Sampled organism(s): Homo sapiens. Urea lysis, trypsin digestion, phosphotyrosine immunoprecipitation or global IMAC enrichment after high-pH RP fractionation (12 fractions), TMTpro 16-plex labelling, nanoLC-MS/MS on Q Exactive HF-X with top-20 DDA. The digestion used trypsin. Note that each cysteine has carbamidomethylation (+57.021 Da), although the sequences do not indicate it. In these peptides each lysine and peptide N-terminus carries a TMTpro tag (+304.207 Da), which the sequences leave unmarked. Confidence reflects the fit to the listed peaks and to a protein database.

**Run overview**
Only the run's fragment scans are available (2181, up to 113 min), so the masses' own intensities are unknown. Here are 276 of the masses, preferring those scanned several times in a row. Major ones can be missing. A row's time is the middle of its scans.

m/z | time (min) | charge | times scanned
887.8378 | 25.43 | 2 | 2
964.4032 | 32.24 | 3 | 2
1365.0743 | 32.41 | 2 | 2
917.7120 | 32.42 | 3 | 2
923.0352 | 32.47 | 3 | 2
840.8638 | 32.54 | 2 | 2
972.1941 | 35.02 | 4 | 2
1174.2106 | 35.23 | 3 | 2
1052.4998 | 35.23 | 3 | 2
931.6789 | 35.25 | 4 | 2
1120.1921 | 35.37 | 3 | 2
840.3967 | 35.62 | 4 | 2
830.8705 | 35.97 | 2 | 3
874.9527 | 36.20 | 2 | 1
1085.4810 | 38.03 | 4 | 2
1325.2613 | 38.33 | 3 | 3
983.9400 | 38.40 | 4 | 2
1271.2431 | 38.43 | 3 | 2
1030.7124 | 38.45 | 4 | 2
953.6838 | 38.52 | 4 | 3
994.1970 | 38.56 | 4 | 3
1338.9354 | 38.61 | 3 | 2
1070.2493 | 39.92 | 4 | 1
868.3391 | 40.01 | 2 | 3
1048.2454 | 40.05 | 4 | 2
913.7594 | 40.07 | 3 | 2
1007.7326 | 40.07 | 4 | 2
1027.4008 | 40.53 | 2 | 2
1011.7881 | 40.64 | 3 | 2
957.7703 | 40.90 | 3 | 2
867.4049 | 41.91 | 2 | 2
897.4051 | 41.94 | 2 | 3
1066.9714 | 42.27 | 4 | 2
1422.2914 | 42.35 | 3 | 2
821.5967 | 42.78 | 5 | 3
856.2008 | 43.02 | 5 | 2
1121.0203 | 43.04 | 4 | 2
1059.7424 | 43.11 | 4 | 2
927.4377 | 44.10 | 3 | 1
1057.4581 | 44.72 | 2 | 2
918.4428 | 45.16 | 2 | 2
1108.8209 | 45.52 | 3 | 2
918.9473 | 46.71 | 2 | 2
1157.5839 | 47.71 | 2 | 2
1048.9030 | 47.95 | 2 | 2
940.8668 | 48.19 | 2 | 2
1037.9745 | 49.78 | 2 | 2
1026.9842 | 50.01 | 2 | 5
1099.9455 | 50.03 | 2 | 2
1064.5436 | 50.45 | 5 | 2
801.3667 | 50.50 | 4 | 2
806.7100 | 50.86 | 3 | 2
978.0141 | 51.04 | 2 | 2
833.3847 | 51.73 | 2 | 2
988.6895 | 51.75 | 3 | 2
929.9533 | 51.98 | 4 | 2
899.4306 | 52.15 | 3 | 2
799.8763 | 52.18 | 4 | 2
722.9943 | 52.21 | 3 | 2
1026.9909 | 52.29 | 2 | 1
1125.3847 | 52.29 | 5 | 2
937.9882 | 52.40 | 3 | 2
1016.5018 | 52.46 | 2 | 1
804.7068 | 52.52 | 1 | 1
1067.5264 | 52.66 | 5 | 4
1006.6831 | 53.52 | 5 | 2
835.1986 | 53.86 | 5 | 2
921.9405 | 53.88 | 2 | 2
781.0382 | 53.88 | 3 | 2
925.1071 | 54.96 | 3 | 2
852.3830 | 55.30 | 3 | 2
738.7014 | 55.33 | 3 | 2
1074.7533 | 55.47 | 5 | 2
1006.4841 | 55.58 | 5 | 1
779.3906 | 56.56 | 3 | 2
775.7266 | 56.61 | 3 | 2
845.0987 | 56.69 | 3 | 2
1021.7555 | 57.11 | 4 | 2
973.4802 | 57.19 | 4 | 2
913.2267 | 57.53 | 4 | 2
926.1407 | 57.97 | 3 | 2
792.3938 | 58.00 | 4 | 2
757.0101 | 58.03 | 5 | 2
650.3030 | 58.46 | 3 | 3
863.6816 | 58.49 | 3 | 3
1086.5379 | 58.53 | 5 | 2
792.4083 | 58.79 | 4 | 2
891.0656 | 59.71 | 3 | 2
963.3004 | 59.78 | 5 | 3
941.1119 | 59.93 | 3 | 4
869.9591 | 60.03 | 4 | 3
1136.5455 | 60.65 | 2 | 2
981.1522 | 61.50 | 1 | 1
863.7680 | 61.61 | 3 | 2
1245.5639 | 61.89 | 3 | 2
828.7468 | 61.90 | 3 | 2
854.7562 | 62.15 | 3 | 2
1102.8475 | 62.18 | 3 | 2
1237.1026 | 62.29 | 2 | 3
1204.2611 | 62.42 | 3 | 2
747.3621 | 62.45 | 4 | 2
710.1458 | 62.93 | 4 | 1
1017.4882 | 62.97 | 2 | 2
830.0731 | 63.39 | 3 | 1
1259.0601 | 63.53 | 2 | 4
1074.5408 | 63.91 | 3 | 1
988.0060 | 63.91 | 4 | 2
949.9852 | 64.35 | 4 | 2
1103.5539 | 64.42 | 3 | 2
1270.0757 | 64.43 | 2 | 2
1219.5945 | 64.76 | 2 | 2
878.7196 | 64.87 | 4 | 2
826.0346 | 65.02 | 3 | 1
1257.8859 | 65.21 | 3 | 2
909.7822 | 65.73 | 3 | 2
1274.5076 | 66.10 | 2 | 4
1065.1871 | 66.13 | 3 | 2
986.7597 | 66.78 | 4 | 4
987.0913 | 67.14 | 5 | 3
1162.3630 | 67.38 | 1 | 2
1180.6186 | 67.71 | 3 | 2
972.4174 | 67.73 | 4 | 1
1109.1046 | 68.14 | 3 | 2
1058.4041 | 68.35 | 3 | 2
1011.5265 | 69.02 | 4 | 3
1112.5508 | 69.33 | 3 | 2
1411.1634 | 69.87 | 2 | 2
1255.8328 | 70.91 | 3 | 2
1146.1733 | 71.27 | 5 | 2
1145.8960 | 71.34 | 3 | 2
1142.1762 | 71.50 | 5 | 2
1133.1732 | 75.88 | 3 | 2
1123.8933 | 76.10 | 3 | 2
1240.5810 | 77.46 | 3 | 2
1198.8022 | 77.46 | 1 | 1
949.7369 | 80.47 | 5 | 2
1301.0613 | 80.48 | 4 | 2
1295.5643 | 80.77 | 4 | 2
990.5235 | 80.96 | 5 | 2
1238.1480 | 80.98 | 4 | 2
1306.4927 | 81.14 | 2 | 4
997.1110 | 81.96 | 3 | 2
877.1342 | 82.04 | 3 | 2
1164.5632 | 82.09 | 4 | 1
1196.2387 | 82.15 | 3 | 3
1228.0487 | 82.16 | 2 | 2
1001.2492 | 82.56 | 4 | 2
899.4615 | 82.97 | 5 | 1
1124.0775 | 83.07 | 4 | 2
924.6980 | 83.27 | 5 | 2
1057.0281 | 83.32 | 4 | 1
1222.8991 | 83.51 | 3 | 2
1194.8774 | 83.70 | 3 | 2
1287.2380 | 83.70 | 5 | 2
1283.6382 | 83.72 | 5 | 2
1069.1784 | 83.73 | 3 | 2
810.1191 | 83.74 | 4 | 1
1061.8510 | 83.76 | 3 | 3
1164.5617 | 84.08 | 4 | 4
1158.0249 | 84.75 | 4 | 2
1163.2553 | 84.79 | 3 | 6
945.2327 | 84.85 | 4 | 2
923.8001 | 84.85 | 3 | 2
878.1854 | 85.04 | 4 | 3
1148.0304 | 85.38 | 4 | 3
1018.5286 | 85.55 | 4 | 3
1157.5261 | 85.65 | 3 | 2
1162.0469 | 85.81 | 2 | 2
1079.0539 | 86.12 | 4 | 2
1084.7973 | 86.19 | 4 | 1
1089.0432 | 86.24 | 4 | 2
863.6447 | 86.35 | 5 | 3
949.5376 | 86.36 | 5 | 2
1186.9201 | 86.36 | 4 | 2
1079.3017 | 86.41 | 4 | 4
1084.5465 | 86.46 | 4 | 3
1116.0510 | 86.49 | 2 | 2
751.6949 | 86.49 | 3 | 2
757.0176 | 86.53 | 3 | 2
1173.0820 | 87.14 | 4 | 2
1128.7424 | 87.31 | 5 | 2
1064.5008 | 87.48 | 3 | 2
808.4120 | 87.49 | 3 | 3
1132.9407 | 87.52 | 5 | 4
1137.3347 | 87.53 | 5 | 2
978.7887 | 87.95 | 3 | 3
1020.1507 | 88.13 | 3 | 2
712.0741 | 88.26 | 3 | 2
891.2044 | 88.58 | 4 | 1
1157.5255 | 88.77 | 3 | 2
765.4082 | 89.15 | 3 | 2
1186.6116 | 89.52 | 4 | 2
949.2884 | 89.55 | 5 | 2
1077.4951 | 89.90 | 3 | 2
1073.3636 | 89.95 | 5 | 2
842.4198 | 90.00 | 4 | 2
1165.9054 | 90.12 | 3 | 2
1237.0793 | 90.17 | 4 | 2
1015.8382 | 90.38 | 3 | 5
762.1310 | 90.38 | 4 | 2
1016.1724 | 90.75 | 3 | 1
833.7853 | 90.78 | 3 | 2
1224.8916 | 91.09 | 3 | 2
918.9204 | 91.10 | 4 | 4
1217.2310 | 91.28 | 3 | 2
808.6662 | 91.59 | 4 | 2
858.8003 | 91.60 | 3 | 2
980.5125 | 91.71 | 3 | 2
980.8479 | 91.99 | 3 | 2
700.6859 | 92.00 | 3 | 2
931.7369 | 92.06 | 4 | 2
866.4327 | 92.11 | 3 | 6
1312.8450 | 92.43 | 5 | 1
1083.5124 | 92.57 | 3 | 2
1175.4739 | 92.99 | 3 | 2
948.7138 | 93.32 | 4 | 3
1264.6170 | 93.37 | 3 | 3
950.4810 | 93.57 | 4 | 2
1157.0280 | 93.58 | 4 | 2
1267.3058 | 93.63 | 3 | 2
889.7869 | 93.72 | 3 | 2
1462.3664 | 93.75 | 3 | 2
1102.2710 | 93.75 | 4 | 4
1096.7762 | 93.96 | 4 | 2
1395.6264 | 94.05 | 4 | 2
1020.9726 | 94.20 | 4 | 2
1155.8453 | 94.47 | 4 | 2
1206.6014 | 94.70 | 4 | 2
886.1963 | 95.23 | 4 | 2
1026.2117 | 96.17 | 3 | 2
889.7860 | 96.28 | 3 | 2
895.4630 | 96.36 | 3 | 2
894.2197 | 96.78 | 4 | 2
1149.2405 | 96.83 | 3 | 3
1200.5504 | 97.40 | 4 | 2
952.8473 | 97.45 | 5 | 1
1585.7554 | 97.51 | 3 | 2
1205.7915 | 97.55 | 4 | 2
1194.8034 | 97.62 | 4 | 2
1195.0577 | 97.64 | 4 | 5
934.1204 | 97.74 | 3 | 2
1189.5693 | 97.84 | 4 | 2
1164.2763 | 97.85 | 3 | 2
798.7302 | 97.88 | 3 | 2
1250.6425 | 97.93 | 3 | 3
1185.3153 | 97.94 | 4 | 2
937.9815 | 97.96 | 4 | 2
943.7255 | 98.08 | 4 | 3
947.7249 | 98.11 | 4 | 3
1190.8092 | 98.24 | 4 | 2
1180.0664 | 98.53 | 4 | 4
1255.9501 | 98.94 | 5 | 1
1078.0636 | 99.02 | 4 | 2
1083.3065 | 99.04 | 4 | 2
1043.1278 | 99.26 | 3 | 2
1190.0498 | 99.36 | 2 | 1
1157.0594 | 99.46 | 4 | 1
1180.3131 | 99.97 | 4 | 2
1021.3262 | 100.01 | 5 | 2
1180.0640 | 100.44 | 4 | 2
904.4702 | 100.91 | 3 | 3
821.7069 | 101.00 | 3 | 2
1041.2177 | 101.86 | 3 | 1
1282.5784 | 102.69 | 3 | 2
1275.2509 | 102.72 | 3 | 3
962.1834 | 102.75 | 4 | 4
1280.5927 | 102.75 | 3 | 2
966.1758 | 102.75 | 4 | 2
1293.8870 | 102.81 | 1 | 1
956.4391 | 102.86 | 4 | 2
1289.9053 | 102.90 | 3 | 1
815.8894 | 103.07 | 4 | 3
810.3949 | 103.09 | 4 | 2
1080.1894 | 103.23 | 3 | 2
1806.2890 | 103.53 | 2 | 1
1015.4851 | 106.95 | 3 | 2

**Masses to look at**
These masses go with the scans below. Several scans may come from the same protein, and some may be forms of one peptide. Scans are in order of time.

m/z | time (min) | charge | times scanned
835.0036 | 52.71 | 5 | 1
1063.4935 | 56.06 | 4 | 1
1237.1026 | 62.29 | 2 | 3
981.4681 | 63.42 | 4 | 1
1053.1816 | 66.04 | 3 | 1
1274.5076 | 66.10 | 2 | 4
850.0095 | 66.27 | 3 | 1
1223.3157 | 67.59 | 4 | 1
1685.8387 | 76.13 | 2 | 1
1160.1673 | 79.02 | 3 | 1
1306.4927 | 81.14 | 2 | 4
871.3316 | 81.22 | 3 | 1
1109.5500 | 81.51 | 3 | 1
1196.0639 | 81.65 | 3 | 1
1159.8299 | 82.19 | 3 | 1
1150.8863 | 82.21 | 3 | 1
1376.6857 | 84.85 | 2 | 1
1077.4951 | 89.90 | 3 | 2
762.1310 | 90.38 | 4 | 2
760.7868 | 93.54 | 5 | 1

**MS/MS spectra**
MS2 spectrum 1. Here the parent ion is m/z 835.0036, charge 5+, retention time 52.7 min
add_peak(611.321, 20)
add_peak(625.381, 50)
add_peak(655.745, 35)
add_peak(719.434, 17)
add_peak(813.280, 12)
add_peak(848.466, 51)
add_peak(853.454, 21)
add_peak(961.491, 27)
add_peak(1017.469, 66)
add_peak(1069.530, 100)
Peak labels: y9++ (611.321); y3+ (625.381); b5+ (848.466); b13++ (853.454); b15++ (961.491); y15++ (1017.469); b17++ (1069.530)
Call: LATEEPPPRSPPESESEPY[Phospho]TFSHPNNGDVSSK
Probability: 0.55
Next best: another sequence or form - 0.45
From: CUB domain-containing protein 1 (CDCP1, Q9H5V8), if the peptide is right

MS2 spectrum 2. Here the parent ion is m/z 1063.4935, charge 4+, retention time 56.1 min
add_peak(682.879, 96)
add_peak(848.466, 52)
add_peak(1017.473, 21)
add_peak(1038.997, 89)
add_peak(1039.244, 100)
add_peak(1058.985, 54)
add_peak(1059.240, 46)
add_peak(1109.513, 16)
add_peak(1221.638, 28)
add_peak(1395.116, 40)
Peak labels: b10-H3PO4++ (682.879); b5+ (848.466); y15++ (1017.473); parent-H3PO4++++ (1038.997); parent-H3PO4++++ isotope (1039.244); parent-H2O++++ (1058.985); parent-NH3++++ (1059.240); b17++ (1109.513); y9+ (1221.638); y22++ (1395.116)
Call: LATEEPPPRS[Phospho]PPESESEPY[Phospho]TFSHPNNGDVSSK
Probability: 0.45
Next best: LATEEPPPRS[Phospho]PPESESEPYTFS[Phospho]HPNNGDVSSK - 0.05; another sequence or form - 0.50
From: CUB domain-containing protein 1 (CDCP1, Q9H5V8), if the peptide is right

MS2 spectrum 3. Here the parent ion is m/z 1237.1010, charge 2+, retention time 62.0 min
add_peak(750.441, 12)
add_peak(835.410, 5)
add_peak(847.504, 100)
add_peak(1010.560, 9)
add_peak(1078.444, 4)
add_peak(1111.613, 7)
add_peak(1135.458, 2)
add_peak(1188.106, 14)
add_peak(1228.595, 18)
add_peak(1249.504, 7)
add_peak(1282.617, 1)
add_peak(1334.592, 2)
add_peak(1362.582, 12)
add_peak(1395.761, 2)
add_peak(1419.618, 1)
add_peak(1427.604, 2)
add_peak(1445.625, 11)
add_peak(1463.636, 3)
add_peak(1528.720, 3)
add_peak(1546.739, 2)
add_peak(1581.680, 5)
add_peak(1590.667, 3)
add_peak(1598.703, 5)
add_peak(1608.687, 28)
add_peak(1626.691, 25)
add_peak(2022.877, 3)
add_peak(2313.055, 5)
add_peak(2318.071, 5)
Peak labels: y4+ (750.441); b5+ (835.410); y5+ (847.504); y6+ (1010.560); b6+ (1078.444); y7+ (1111.613); b7+ (1135.458); parent-H3PO4++ (1188.106); parent-NH3++ (1228.595); b8+ (1249.504); a9+ (1334.592); b9+ (1362.582); y10+ (1395.761); b10-H2O+ (1445.625); b10+ (1463.636); a11+ (1598.703); b11-H2O+ (1608.687); b11+ (1626.691); b15+ (2022.877)
Call: GQESEY[Phospho]GNITYPPAMK
Probability: 0.99
Next best: nothing close
From: Tyrosine-protein phosphatase non-receptor type 6 (PTPN6, P29350)

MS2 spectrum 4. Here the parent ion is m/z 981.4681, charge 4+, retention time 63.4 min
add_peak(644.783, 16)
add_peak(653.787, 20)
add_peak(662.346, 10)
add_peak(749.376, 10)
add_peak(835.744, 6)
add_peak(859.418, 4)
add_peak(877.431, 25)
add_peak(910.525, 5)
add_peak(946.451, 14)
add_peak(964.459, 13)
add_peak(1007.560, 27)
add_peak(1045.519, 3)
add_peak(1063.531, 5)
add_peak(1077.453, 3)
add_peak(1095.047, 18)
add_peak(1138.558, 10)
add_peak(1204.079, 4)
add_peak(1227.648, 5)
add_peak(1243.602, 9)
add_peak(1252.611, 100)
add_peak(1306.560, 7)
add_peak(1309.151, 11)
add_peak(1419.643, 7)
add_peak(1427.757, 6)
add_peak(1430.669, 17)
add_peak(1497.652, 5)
Peak labels: b4+ (662.346); b5+ (749.376); b6-H2O+ (859.418); b6+ (877.431); b7-H2O+ (946.451); b7+ (964.459); y9+ (1007.560); b8-H2O+ (1045.519); b8+ (1063.531); y20++ (1095.047); y21++ (1138.558); y22++ (1204.079); y11+ (1227.648); y23-H2O++ (1243.602); y23++ (1252.611); b9+ (1306.560); y24++ (1309.151); b10+ (1419.643); y13+ (1427.757); y25++ (1430.669)
Call: AGDNSQSVY[Phospho]IPMSPGAHHFDSLGYPSTTLPVHR
Probability: 0.90
Next best: nothing close
From: GRB2-associated-binding protein 2 (GAB2, Q9UQC2)

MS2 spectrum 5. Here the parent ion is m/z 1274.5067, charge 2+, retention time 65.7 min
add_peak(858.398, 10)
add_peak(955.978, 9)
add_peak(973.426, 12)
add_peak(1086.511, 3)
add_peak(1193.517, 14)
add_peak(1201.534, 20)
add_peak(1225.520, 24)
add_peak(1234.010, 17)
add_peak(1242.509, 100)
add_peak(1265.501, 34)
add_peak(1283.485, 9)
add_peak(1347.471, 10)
Peak labels: b5+ (858.398); b6+ (973.426); b7+ (1086.511); b8+ (1201.534); parent-H3PO4++ (1225.520); parent-CH4SO++ (1242.509); parent-H2O++ (1265.501); y11+ (1347.471)
Call: SMGYDDLDYGM[Oxidation]MSDY[Phospho]GTAR
Probability: 0.20
Next best: SMGYDDLDY[Phospho]GM[Oxidation]MSDYGTAR - 0.15; SMGYDDLDY[Phospho]GMM[Oxidation]SDYGTAR - 0.15; another sequence or form - 0.50
From: Catenin delta-1 (CTNND1, O60716), if the peptide is right

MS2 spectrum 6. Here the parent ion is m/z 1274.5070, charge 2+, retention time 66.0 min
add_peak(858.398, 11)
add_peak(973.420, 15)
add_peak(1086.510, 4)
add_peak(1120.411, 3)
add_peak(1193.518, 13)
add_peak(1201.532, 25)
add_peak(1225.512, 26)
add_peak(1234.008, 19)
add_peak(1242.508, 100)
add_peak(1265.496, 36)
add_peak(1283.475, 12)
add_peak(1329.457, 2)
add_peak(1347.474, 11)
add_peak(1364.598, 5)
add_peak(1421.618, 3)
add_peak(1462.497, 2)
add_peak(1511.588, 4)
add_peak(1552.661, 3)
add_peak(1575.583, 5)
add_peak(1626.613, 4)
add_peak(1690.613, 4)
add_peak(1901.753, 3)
Peak labels: b5+ (858.398); b6+ (973.420); b7+ (1086.510); y10-CH4SO+ (1120.411); b8+ (1201.532); parent-H3PO4++ (1225.512); parent-CH4SO++ (1242.508); parent-H2O++ (1265.496); y11-CH4SO+ (1283.475); y11-H2O+ (1329.457); y11+ (1347.474); b9+ (1364.598); b10+ (1421.618); y12+ (1462.497); y13-CH4SO+ (1511.588); b11+ (1552.661); y13+ (1575.583); y14-CH4SO+ (1626.613); y14+ (1690.613); b14+ (1901.753)
Call: SMGYDDLDYGMM[Oxidation]SDY[Phospho]GTAR
Probability: 0.85
Next best: SMGYDDLDYGM[Oxidation]MSDY[Phospho]GTAR - 0.05
From: Catenin delta-1 (CTNND1, O60716)

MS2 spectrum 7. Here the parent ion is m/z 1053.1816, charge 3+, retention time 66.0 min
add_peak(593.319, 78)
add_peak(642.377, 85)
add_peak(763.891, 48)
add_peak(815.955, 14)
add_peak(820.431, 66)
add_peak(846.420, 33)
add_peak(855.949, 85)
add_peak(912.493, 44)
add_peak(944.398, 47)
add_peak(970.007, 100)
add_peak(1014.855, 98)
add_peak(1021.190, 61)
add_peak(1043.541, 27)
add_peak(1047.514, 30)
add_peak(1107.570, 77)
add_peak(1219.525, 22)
Peak labels: y5+ (593.319); b7++ (642.377); b8++ (763.891); b9++ (820.431); y8-H3PO4+ (846.420); b10++ (855.949); b11++ (912.493); y8+ (944.398); b12++ (970.007); b13++ (1043.541); b14++ (1107.570); y10+ (1219.525)
Call: KSTGSVDY[Phospho]LALDFQPSS[Phospho]PSPHR
Probability: 0.85
Next best: another sequence or form - 0.15
From: GRB2-associated-binding protein 2 (GAB2, Q9UQC2)

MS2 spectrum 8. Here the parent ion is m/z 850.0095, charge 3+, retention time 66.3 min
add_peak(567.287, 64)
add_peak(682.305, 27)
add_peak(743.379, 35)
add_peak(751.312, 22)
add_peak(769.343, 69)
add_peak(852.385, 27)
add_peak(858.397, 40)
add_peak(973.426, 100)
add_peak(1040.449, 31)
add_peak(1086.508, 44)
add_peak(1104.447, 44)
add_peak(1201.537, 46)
The same neutral mass as scan 6, in a different charge state and at about the same time. A modification may sit on another residue here, which would move the fragments between the two sites. Shared peaks include that scan's b5+, b6+, b7+ and b8+.
Peak labels: y5+ (567.287); y6+ (682.305); b4+ (743.379); y7+ (769.343); y8-CH4SO+ (852.385); b5+ (858.397); b6+ (973.426); y10-CH4SO+ (1040.449); b7+ (1086.508); y10+ (1104.447); b8+ (1201.537)
Call: SMGYDDLDY[Phospho]GMM[Oxidation]SDYGTAR
Probability: 0.60
Next best: SMGYDDLDY[Phospho]GM[Oxidation]MSDYGTAR - 0.40
From: Catenin delta-1 (CTNND1, O60716)

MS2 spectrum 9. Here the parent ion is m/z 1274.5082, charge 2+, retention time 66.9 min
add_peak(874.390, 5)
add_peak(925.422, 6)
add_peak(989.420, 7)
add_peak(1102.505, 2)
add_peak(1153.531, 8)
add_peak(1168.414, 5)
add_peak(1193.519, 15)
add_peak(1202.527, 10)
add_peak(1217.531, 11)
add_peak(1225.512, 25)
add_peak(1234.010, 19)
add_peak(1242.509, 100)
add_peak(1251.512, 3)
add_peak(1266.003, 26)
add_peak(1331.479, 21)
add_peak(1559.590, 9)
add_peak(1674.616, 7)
Peak labels: b5+ (874.390); b6-CH4SO+ (925.422); b6+ (989.420); b7+ (1102.505); b8-CH4SO+ (1153.531); y10+ (1168.414); b8+ (1217.531); parent-H3PO4++ (1225.512); parent-CH4SO++ (1242.509); parent-NH3++ (1266.003); y11+ (1331.479); y13+ (1559.590); y14+ (1674.616)
Call: SM[Oxidation]GYDDLDYGMMSDY[Phospho]GTAR
Probability: 0.80
Next best: SM[Oxidation]GYDDLDY[Phospho]GMMSDYGTAR - 0.10
From: Catenin delta-1 (CTNND1, O60716)

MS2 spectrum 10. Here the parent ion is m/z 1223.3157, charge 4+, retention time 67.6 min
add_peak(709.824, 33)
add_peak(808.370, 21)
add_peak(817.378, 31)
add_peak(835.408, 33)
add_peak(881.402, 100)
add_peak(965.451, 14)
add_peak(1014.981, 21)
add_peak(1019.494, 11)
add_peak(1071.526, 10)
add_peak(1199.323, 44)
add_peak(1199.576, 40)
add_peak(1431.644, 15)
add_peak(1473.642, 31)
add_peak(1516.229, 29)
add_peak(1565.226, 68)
Peak labels: b10++ (709.824); b12-H2O++ (808.370); b12++ (817.378); b5+ (835.408); b13++ (881.402); b15++ (965.451); b16++ (1014.981); b7+ (1019.494); b17++ (1071.526); y23++ (1431.644); y11+ (1473.642); y26++ (1565.226)
Call: ADSQEPSHFDSQQPAVLEEEEVMIAHAHPQEVY[Phospho]NEYVPR
Probability: 0.30
Next best: ADSQEPSHFDSQQPAVLEEEEVMIAHAHPQEVYNEY[Phospho]VPR - 0.30; another sequence or form - 0.40
From: Zinc transporter ZIP6 (SLC39A6, Q13433), if the peptide is right

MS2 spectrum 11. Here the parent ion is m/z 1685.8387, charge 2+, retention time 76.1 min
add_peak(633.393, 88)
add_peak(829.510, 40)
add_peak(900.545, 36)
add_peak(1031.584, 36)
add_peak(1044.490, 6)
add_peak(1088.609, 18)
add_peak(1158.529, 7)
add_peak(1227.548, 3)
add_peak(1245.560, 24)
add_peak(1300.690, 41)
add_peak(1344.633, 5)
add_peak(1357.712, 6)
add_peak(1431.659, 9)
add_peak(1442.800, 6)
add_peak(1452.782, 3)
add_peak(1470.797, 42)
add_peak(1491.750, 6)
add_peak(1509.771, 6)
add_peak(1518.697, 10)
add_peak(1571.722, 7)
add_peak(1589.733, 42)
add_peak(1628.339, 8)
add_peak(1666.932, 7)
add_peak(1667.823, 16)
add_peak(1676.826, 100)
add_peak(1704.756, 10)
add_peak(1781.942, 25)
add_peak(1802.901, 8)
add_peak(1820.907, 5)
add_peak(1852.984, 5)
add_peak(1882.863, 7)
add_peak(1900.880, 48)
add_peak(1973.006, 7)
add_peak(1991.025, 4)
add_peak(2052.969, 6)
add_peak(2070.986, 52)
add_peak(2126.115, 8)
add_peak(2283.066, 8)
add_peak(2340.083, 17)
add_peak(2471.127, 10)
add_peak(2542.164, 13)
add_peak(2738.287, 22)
Peak labels: b3+ (633.393); b5+ (829.510); b6+ (900.545); b7+ (1031.584); y8+ (1044.490); b8+ (1088.609); y9+ (1158.529); y10-H2O+ (1227.548); y10+ (1245.560); b10+ (1300.690); y11+ (1344.633); b11+ (1357.712); y12+ (1431.659); a12+ (1442.800); b12-H2O+ (1452.782); b12+ (1470.797); y13+ (1518.697); y14-H2O+ (1571.722); y14+ (1589.733); parent-H2O++ (1676.826); y15+ (1704.756); b15+ (1781.942); b16+ (1852.984); y17-H2O+ (1882.863); y17+ (1900.880); y19-H2O+ (2052.969); y19+ (2070.986); b19+ (2126.115); y21+ (2283.066); y22+ (2340.083); y23+ (2471.127); y24+ (2542.164); y26+ (2738.287)
Call: TVQPVAMGPDGLPVDASSVSNNY[Phospho]IQTLGR
Probability: 0.99
Next best: nothing close
From: Catenin delta-1 (CTNND1, O60716)

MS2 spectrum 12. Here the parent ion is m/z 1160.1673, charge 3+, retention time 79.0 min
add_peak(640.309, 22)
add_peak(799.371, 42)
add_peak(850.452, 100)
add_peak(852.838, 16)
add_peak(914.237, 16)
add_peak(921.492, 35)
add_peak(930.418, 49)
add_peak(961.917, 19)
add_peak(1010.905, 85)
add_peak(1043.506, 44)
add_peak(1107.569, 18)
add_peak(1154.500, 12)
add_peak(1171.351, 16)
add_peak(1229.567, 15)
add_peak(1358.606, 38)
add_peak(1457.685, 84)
Peak labels: y5+ (640.309); b4+ (799.371); y7+ (850.452); internal PS[Phospho]DQY[Phospho]Y (914.237); y8+ (921.492); b5+ (930.418); y15-H3PO4++ (961.917); y15++ (1010.905); b6+ (1043.506); y9+ (1107.569); b8+ (1229.567); b9+ (1358.606); b10+ (1457.685)
Call: SYEDMIGEEVPS[Phospho]DQY[Phospho]YWAPLAQHER with an M+1 precursor
Probability: 0.40
Next best: SYEDMIGEEVPSDQY[Phospho]Y[Phospho]WAPLAQHER with an M+1 precursor - 0.30; SYEDMIGEEVPS[Phospho]DQYY[Phospho]WAPLAQHER with an M+1 precursor - 0.20
From: Catenin delta-1 (CTNND1, O60716)

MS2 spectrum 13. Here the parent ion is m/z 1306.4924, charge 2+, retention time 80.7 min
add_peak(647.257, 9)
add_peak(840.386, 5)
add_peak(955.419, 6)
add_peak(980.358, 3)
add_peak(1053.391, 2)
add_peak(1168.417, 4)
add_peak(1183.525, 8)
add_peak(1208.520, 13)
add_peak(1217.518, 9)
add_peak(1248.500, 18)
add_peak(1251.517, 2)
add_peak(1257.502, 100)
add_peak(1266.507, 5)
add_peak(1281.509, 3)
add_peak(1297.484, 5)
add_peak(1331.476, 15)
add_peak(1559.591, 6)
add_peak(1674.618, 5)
Peak labels: y5+ (647.257); b5-H3PO4+ (840.386); b6-H3PO4+ (955.419); y8+ (980.358); b6+ (1053.391); y10+ (1168.417); b8-H3PO4+ (1183.525); parent-H3PO4++ (1257.502); b8+ (1281.509); parent-H2O++ (1297.484); y11+ (1331.476); y13+ (1559.591); y14+ (1674.618)
Call: S[Phospho]MGYDDLDYGMMSDY[Phospho]GTAR
Probability: 0.90
Next best: nothing close
From: Catenin delta-1 (CTNND1, O60716)

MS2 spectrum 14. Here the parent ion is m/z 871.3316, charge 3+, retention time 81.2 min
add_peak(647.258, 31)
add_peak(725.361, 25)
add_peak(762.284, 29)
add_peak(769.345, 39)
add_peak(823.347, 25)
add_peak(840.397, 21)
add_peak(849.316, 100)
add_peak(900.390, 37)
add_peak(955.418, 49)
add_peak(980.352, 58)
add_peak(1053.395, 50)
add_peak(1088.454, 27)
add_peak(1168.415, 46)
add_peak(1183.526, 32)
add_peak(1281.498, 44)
Same neutral mass as scan 13, at another charge. Recurring here: that scan's b6+, b8+, y5+, y8+ and y10+.
Peak labels: y5+ (647.258); b4-H3PO4+ (725.361); y6+ (762.284); b4+ (823.347); b5-H3PO4+ (840.397); y7+ (849.316); b6-H3PO4+ (955.418); y8+ (980.352); b6+ (1053.395); y10+ (1168.415); b8-H3PO4+ (1183.526); b8+ (1281.498)
Call: S[Phospho]MGYDDLDYGMMSDY[Phospho]GTAR
Probability: 0.99
Next best: nothing close
From: Catenin delta-1 (CTNND1, O60716)

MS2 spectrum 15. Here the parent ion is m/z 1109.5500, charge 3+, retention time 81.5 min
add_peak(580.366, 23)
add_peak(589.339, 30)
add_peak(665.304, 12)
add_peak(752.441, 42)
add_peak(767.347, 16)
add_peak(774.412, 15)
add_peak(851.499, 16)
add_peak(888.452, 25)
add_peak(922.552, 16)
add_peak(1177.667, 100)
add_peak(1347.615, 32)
Peak labels: y2+ (580.366); y9++ (589.339); y4+ (752.441); b3+ (774.412); y5+ (851.499); b4+ (888.452); y6+ (922.552); y9+ (1177.667); b9+ (1347.615)
Call: Y[Phospho]ILNGGSEEWEDLTSAPSAAVTAEK
Probability: 0.90
Next best: nothing close
From: Tyrosine-protein kinase Mer (MERTK, Q12866)

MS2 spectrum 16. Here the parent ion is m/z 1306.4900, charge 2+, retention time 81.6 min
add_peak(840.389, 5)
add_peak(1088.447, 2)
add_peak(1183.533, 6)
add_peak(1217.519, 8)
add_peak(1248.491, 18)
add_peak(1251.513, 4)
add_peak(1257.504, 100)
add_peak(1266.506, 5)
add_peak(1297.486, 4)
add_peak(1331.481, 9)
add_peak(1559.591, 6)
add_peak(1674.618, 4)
Peak labels: b5-H3PO4+ (840.389); y10+ (1088.447); b8-H3PO4+ (1183.533); parent-H3PO4++ (1257.504); parent-H2O++ (1297.486); y11+ (1331.481); y13+ (1559.591); y14+ (1674.618)
Call: S[Phospho]MGYDDLDY[Phospho]GMMSDYGTAR
Probability: 0.45
Next best: S[Phospho]MGYDDLDYGMMSDY[Phospho]GTAR - 0.15; another sequence or form - 0.40
From: Catenin delta-1 (CTNND1, O60716), if the peptide is right

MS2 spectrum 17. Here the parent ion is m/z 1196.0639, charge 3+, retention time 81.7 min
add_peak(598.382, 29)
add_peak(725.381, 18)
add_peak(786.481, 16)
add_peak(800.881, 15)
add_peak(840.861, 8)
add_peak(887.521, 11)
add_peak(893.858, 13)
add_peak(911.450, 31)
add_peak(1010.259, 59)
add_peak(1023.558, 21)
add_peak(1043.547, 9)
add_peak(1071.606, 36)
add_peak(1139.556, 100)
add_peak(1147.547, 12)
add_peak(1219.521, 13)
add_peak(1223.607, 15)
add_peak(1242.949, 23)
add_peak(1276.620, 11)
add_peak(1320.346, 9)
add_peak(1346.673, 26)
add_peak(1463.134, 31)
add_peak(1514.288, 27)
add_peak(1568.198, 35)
Peak labels: nothing assigned
Call: no peptide assigned

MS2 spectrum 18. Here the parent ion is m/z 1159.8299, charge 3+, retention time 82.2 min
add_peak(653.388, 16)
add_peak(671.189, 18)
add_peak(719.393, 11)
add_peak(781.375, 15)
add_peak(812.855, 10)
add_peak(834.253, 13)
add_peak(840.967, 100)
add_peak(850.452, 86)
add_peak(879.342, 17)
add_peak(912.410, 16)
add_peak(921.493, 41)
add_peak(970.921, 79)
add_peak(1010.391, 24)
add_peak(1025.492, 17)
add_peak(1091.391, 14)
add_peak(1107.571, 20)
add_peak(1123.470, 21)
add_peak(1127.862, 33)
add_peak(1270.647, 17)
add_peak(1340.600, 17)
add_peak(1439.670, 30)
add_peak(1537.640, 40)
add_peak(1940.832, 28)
Peak labels: b4-H3PO4+ (781.375); y12-NH3++ (812.855); y7+ (850.452); b4+ (879.342); b5-H3PO4+ (912.410); y8+ (921.493); y15++ (970.921); b5+ (1010.391); b6-H3PO4+ (1025.492); y9+ (1107.571); b6+ (1123.470); y10+ (1270.647); b9-H3PO4+ (1340.600); b10-H3PO4+ (1439.670); b10+ (1537.640); y15+ (1940.832)
Call: S[Phospho]YEDMIGEEVPSDQY[Phospho]YWAPLAQHER
Probability: 0.70
Next best: S[Phospho]YEDMIGEEVPSDQYY[Phospho]WAPLAQHER - 0.15
From: Catenin delta-1 (CTNND1, O60716)

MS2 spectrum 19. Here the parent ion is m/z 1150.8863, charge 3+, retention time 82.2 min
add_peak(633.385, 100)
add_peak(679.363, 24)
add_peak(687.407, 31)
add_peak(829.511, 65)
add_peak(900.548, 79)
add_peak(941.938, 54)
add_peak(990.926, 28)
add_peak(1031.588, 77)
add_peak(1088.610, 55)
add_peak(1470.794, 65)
Peak labels: b3+ (633.385); b5+ (829.511); b6+ (900.548); y17-H3PO4++ (941.938); y17++ (990.926); b7+ (1031.588); b8+ (1088.610); b12+ (1470.794)
Call: TVQPVAMGPDGLPVDASS[Phospho]VSNNY[Phospho]IQTLGR
Probability: 0.25
Next best: TVQPVAMGPDGLPVDAS[Phospho]SVSNNY[Phospho]IQTLGR - 0.20; TVQPVAMGPDGLPVDASSVS[Phospho]NNY[Phospho]IQTLGR - 0.20; TVQPVAMGPDGLPVDAS[Phospho]SVS[Phospho]NNYIQTLGR - 0.05; another sequence or form - 0.30
From: Catenin delta-1 (CTNND1, O60716), if the peptide is right

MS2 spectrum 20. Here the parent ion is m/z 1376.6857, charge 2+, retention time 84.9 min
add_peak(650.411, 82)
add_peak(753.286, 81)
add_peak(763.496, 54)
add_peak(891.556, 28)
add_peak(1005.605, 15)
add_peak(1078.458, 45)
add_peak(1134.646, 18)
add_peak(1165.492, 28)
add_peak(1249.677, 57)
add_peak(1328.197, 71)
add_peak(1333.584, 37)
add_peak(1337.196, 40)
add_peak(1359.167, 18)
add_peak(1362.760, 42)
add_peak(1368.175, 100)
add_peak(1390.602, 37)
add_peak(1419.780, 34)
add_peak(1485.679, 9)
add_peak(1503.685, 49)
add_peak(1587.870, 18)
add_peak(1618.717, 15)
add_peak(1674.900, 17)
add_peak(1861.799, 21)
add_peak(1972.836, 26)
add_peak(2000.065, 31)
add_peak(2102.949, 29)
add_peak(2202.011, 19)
Peak labels: b4+ (763.496); b5+ (891.556); b6+ (1005.605); y8+ (1078.458); b7+ (1134.646); y9+ (1165.492); b8+ (1249.677); y11+ (1333.584); b9+ (1362.760); parent-NH3++ (1368.175); y12+ (1390.602); b10+ (1419.780); y13-H2O+ (1485.679); y13+ (1503.685); b12+ (1587.870); y14+ (1618.717); b13+ (1674.900); y16+ (1861.799); y17-NH3+ (1972.836); b16+ (2000.065); y18+ (2102.949); y19+ (2202.011)
Call: FVVIQNEDLGPASPLDSTFY[Phospho]R
Probability: 0.99
Next best: nothing close
From: Receptor tyrosine-protein kinase erbB-2 (ERBB2, P04626)

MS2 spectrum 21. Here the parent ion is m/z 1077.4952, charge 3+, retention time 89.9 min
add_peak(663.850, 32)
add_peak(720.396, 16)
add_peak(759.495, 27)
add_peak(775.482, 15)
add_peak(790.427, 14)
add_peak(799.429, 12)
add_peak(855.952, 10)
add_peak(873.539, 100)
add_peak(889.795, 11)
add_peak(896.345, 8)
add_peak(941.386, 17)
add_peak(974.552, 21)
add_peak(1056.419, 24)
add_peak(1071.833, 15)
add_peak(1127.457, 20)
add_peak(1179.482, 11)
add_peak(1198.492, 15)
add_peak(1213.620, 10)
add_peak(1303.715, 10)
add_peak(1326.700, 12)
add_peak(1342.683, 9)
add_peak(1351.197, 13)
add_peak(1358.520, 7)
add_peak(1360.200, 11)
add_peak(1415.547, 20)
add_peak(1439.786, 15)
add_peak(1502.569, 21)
Peak labels: b4+ (759.495); b5+ (873.539); y15++ (896.345); y6+ (941.386); y7+ (1056.419); parent-NH3+++ (1071.833); y8+ (1127.457); y19++ (1179.482); y9+ (1198.492); b7+ (1213.620); b8+ (1326.700); y10+ (1358.520); y11+ (1415.547); b9+ (1439.786); y12+ (1502.569)
Call: VIEINPY[Phospho]LLGTMSGCAADCQYWER
Probability: 0.99
Next best: nothing close
From: Proteasome subunit beta type-8 (PSMB8, P28062)

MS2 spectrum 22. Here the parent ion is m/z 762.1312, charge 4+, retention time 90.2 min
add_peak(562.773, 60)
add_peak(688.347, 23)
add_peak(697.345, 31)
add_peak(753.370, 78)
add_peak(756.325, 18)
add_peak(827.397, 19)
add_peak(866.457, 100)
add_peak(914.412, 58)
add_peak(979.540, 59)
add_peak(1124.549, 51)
Peak labels: y9++ (562.773); y12-H2O++ (688.347); y12++ (697.345); b4+ (753.370); b5+ (866.457); y7+ (914.412); b6+ (979.540); y9+ (1124.549)
Call: EFGDLLVDNMDVPATPLSAY[Phospho]QIPR
Probability: 0.90
Next best: nothing close
From: GRB2-associated-binding protein 2 (GAB2, Q9UQC2)

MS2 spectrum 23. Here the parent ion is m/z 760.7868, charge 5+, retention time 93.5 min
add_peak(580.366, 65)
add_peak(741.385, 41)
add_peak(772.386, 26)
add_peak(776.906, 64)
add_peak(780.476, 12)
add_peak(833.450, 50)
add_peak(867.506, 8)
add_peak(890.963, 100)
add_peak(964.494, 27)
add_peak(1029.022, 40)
Peak labels: y2+ (580.366); b6++ (741.385); b7++ (776.906); y4+ (780.476); b8++ (833.450); y5+ (867.506); b9++ (890.963); b10++ (964.494); b11++ (1029.022)
Call: EKLCY[Phospho]VALDFEQEMATAASSSSLEK
Probability: 0.90
Next best: nothing close
From: Actin, cytoplasmic 2 (ACTG1, P63261) (or a close relative)

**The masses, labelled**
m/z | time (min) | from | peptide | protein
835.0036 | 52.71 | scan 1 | LATEEPPPRSPPESESEPY[Phospho]TFSHPNNGDVSSK (uncertain) | CDCP1, if the peptide is right
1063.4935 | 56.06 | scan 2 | LATEEPPPRS[Phospho]PPESESEPY[Phospho]TFSHPNNGDVSSK (only a guess) | CDCP1, if the peptide is right
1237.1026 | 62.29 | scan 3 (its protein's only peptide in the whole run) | GQESEY[Phospho]GNITYPPAMK | PTPN6 (rests on one peptide)
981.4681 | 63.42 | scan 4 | AGDNSQSVY[Phospho]IPMSPGAHHFDSLGYPSTTLPVHR | GAB2
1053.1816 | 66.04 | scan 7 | KSTGSVDY[Phospho]LALDFQPSS[Phospho]PSPHR | GAB2
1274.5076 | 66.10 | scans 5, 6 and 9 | SMGYDDLDYGMM[Oxidation]SDY[Phospho]GTAR (site uncertain) | CTNND1
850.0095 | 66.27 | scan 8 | SMGYDDLDY[Phospho]GMM[Oxidation]SDYGTAR (site uncertain) | CTNND1
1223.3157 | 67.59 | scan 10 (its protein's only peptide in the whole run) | ADSQEPSHFDSQQPAVLEEEEVMIAHAHPQEVY[Phospho]NEYVPR (only a guess) | SLC39A6, if the peptide is right (rests on one peptide)
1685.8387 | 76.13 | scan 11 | TVQPVAMGPDGLPVDASSVSNNY[Phospho]IQTLGR | CTNND1
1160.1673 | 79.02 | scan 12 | SYEDMIGEEVPS[Phospho]DQY[Phospho]YWAPLAQHER with an M+1 precursor (site uncertain) | CTNND1
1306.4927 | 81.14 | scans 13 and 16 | S[Phospho]MGYDDLDYGMMSDY[Phospho]GTAR | CTNND1
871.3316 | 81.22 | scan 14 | S[Phospho]MGYDDLDYGMMSDY[Phospho]GTAR | CTNND1
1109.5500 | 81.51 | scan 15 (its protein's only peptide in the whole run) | Y[Phospho]ILNGGSEEWEDLTSAPSAAVTAEK | MERTK (rests on one peptide)
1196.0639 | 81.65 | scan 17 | unknown | -
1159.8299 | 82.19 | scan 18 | S[Phospho]YEDMIGEEVPSDQY[Phospho]YWAPLAQHER (site uncertain) | CTNND1
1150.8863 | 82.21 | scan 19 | TVQPVAMGPDGLPVDASS[Phospho]VSNNY[Phospho]IQTLGR (only a guess) | CTNND1, if the peptide is right
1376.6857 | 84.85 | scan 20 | FVVIQNEDLGPASPLDSTFY[Phospho]R | ERBB2
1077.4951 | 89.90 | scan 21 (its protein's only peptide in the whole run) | VIEINPY[Phospho]LLGTMSGCAADCQYWER | PSMB8 (rests on one peptide)
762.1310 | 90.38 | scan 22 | EFGDLLVDNMDVPATPLSAY[Phospho]QIPR | GAB2
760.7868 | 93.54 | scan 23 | EKLCY[Phospho]VALDFEQEMATAASSSSLEK | ACTG1 (or a close relative)

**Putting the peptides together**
- Scans 4, 7 and 22: 3 peptides of GRB2-associated-binding protein 2 (GAB2, Q9UQC2). These scans cover residues 305-328, 468-500 and 607-628 of its 676 residues.
- Scans 6, 8, 9, 11, 12, 13, 14 and 18: 3 peptides of Catenin delta-1 (CTNND1, O60716). These scans cover residues 152-180, 288-306 and 320-344 of its 968 residues. Scans 5, 16 and 19 may belong here too.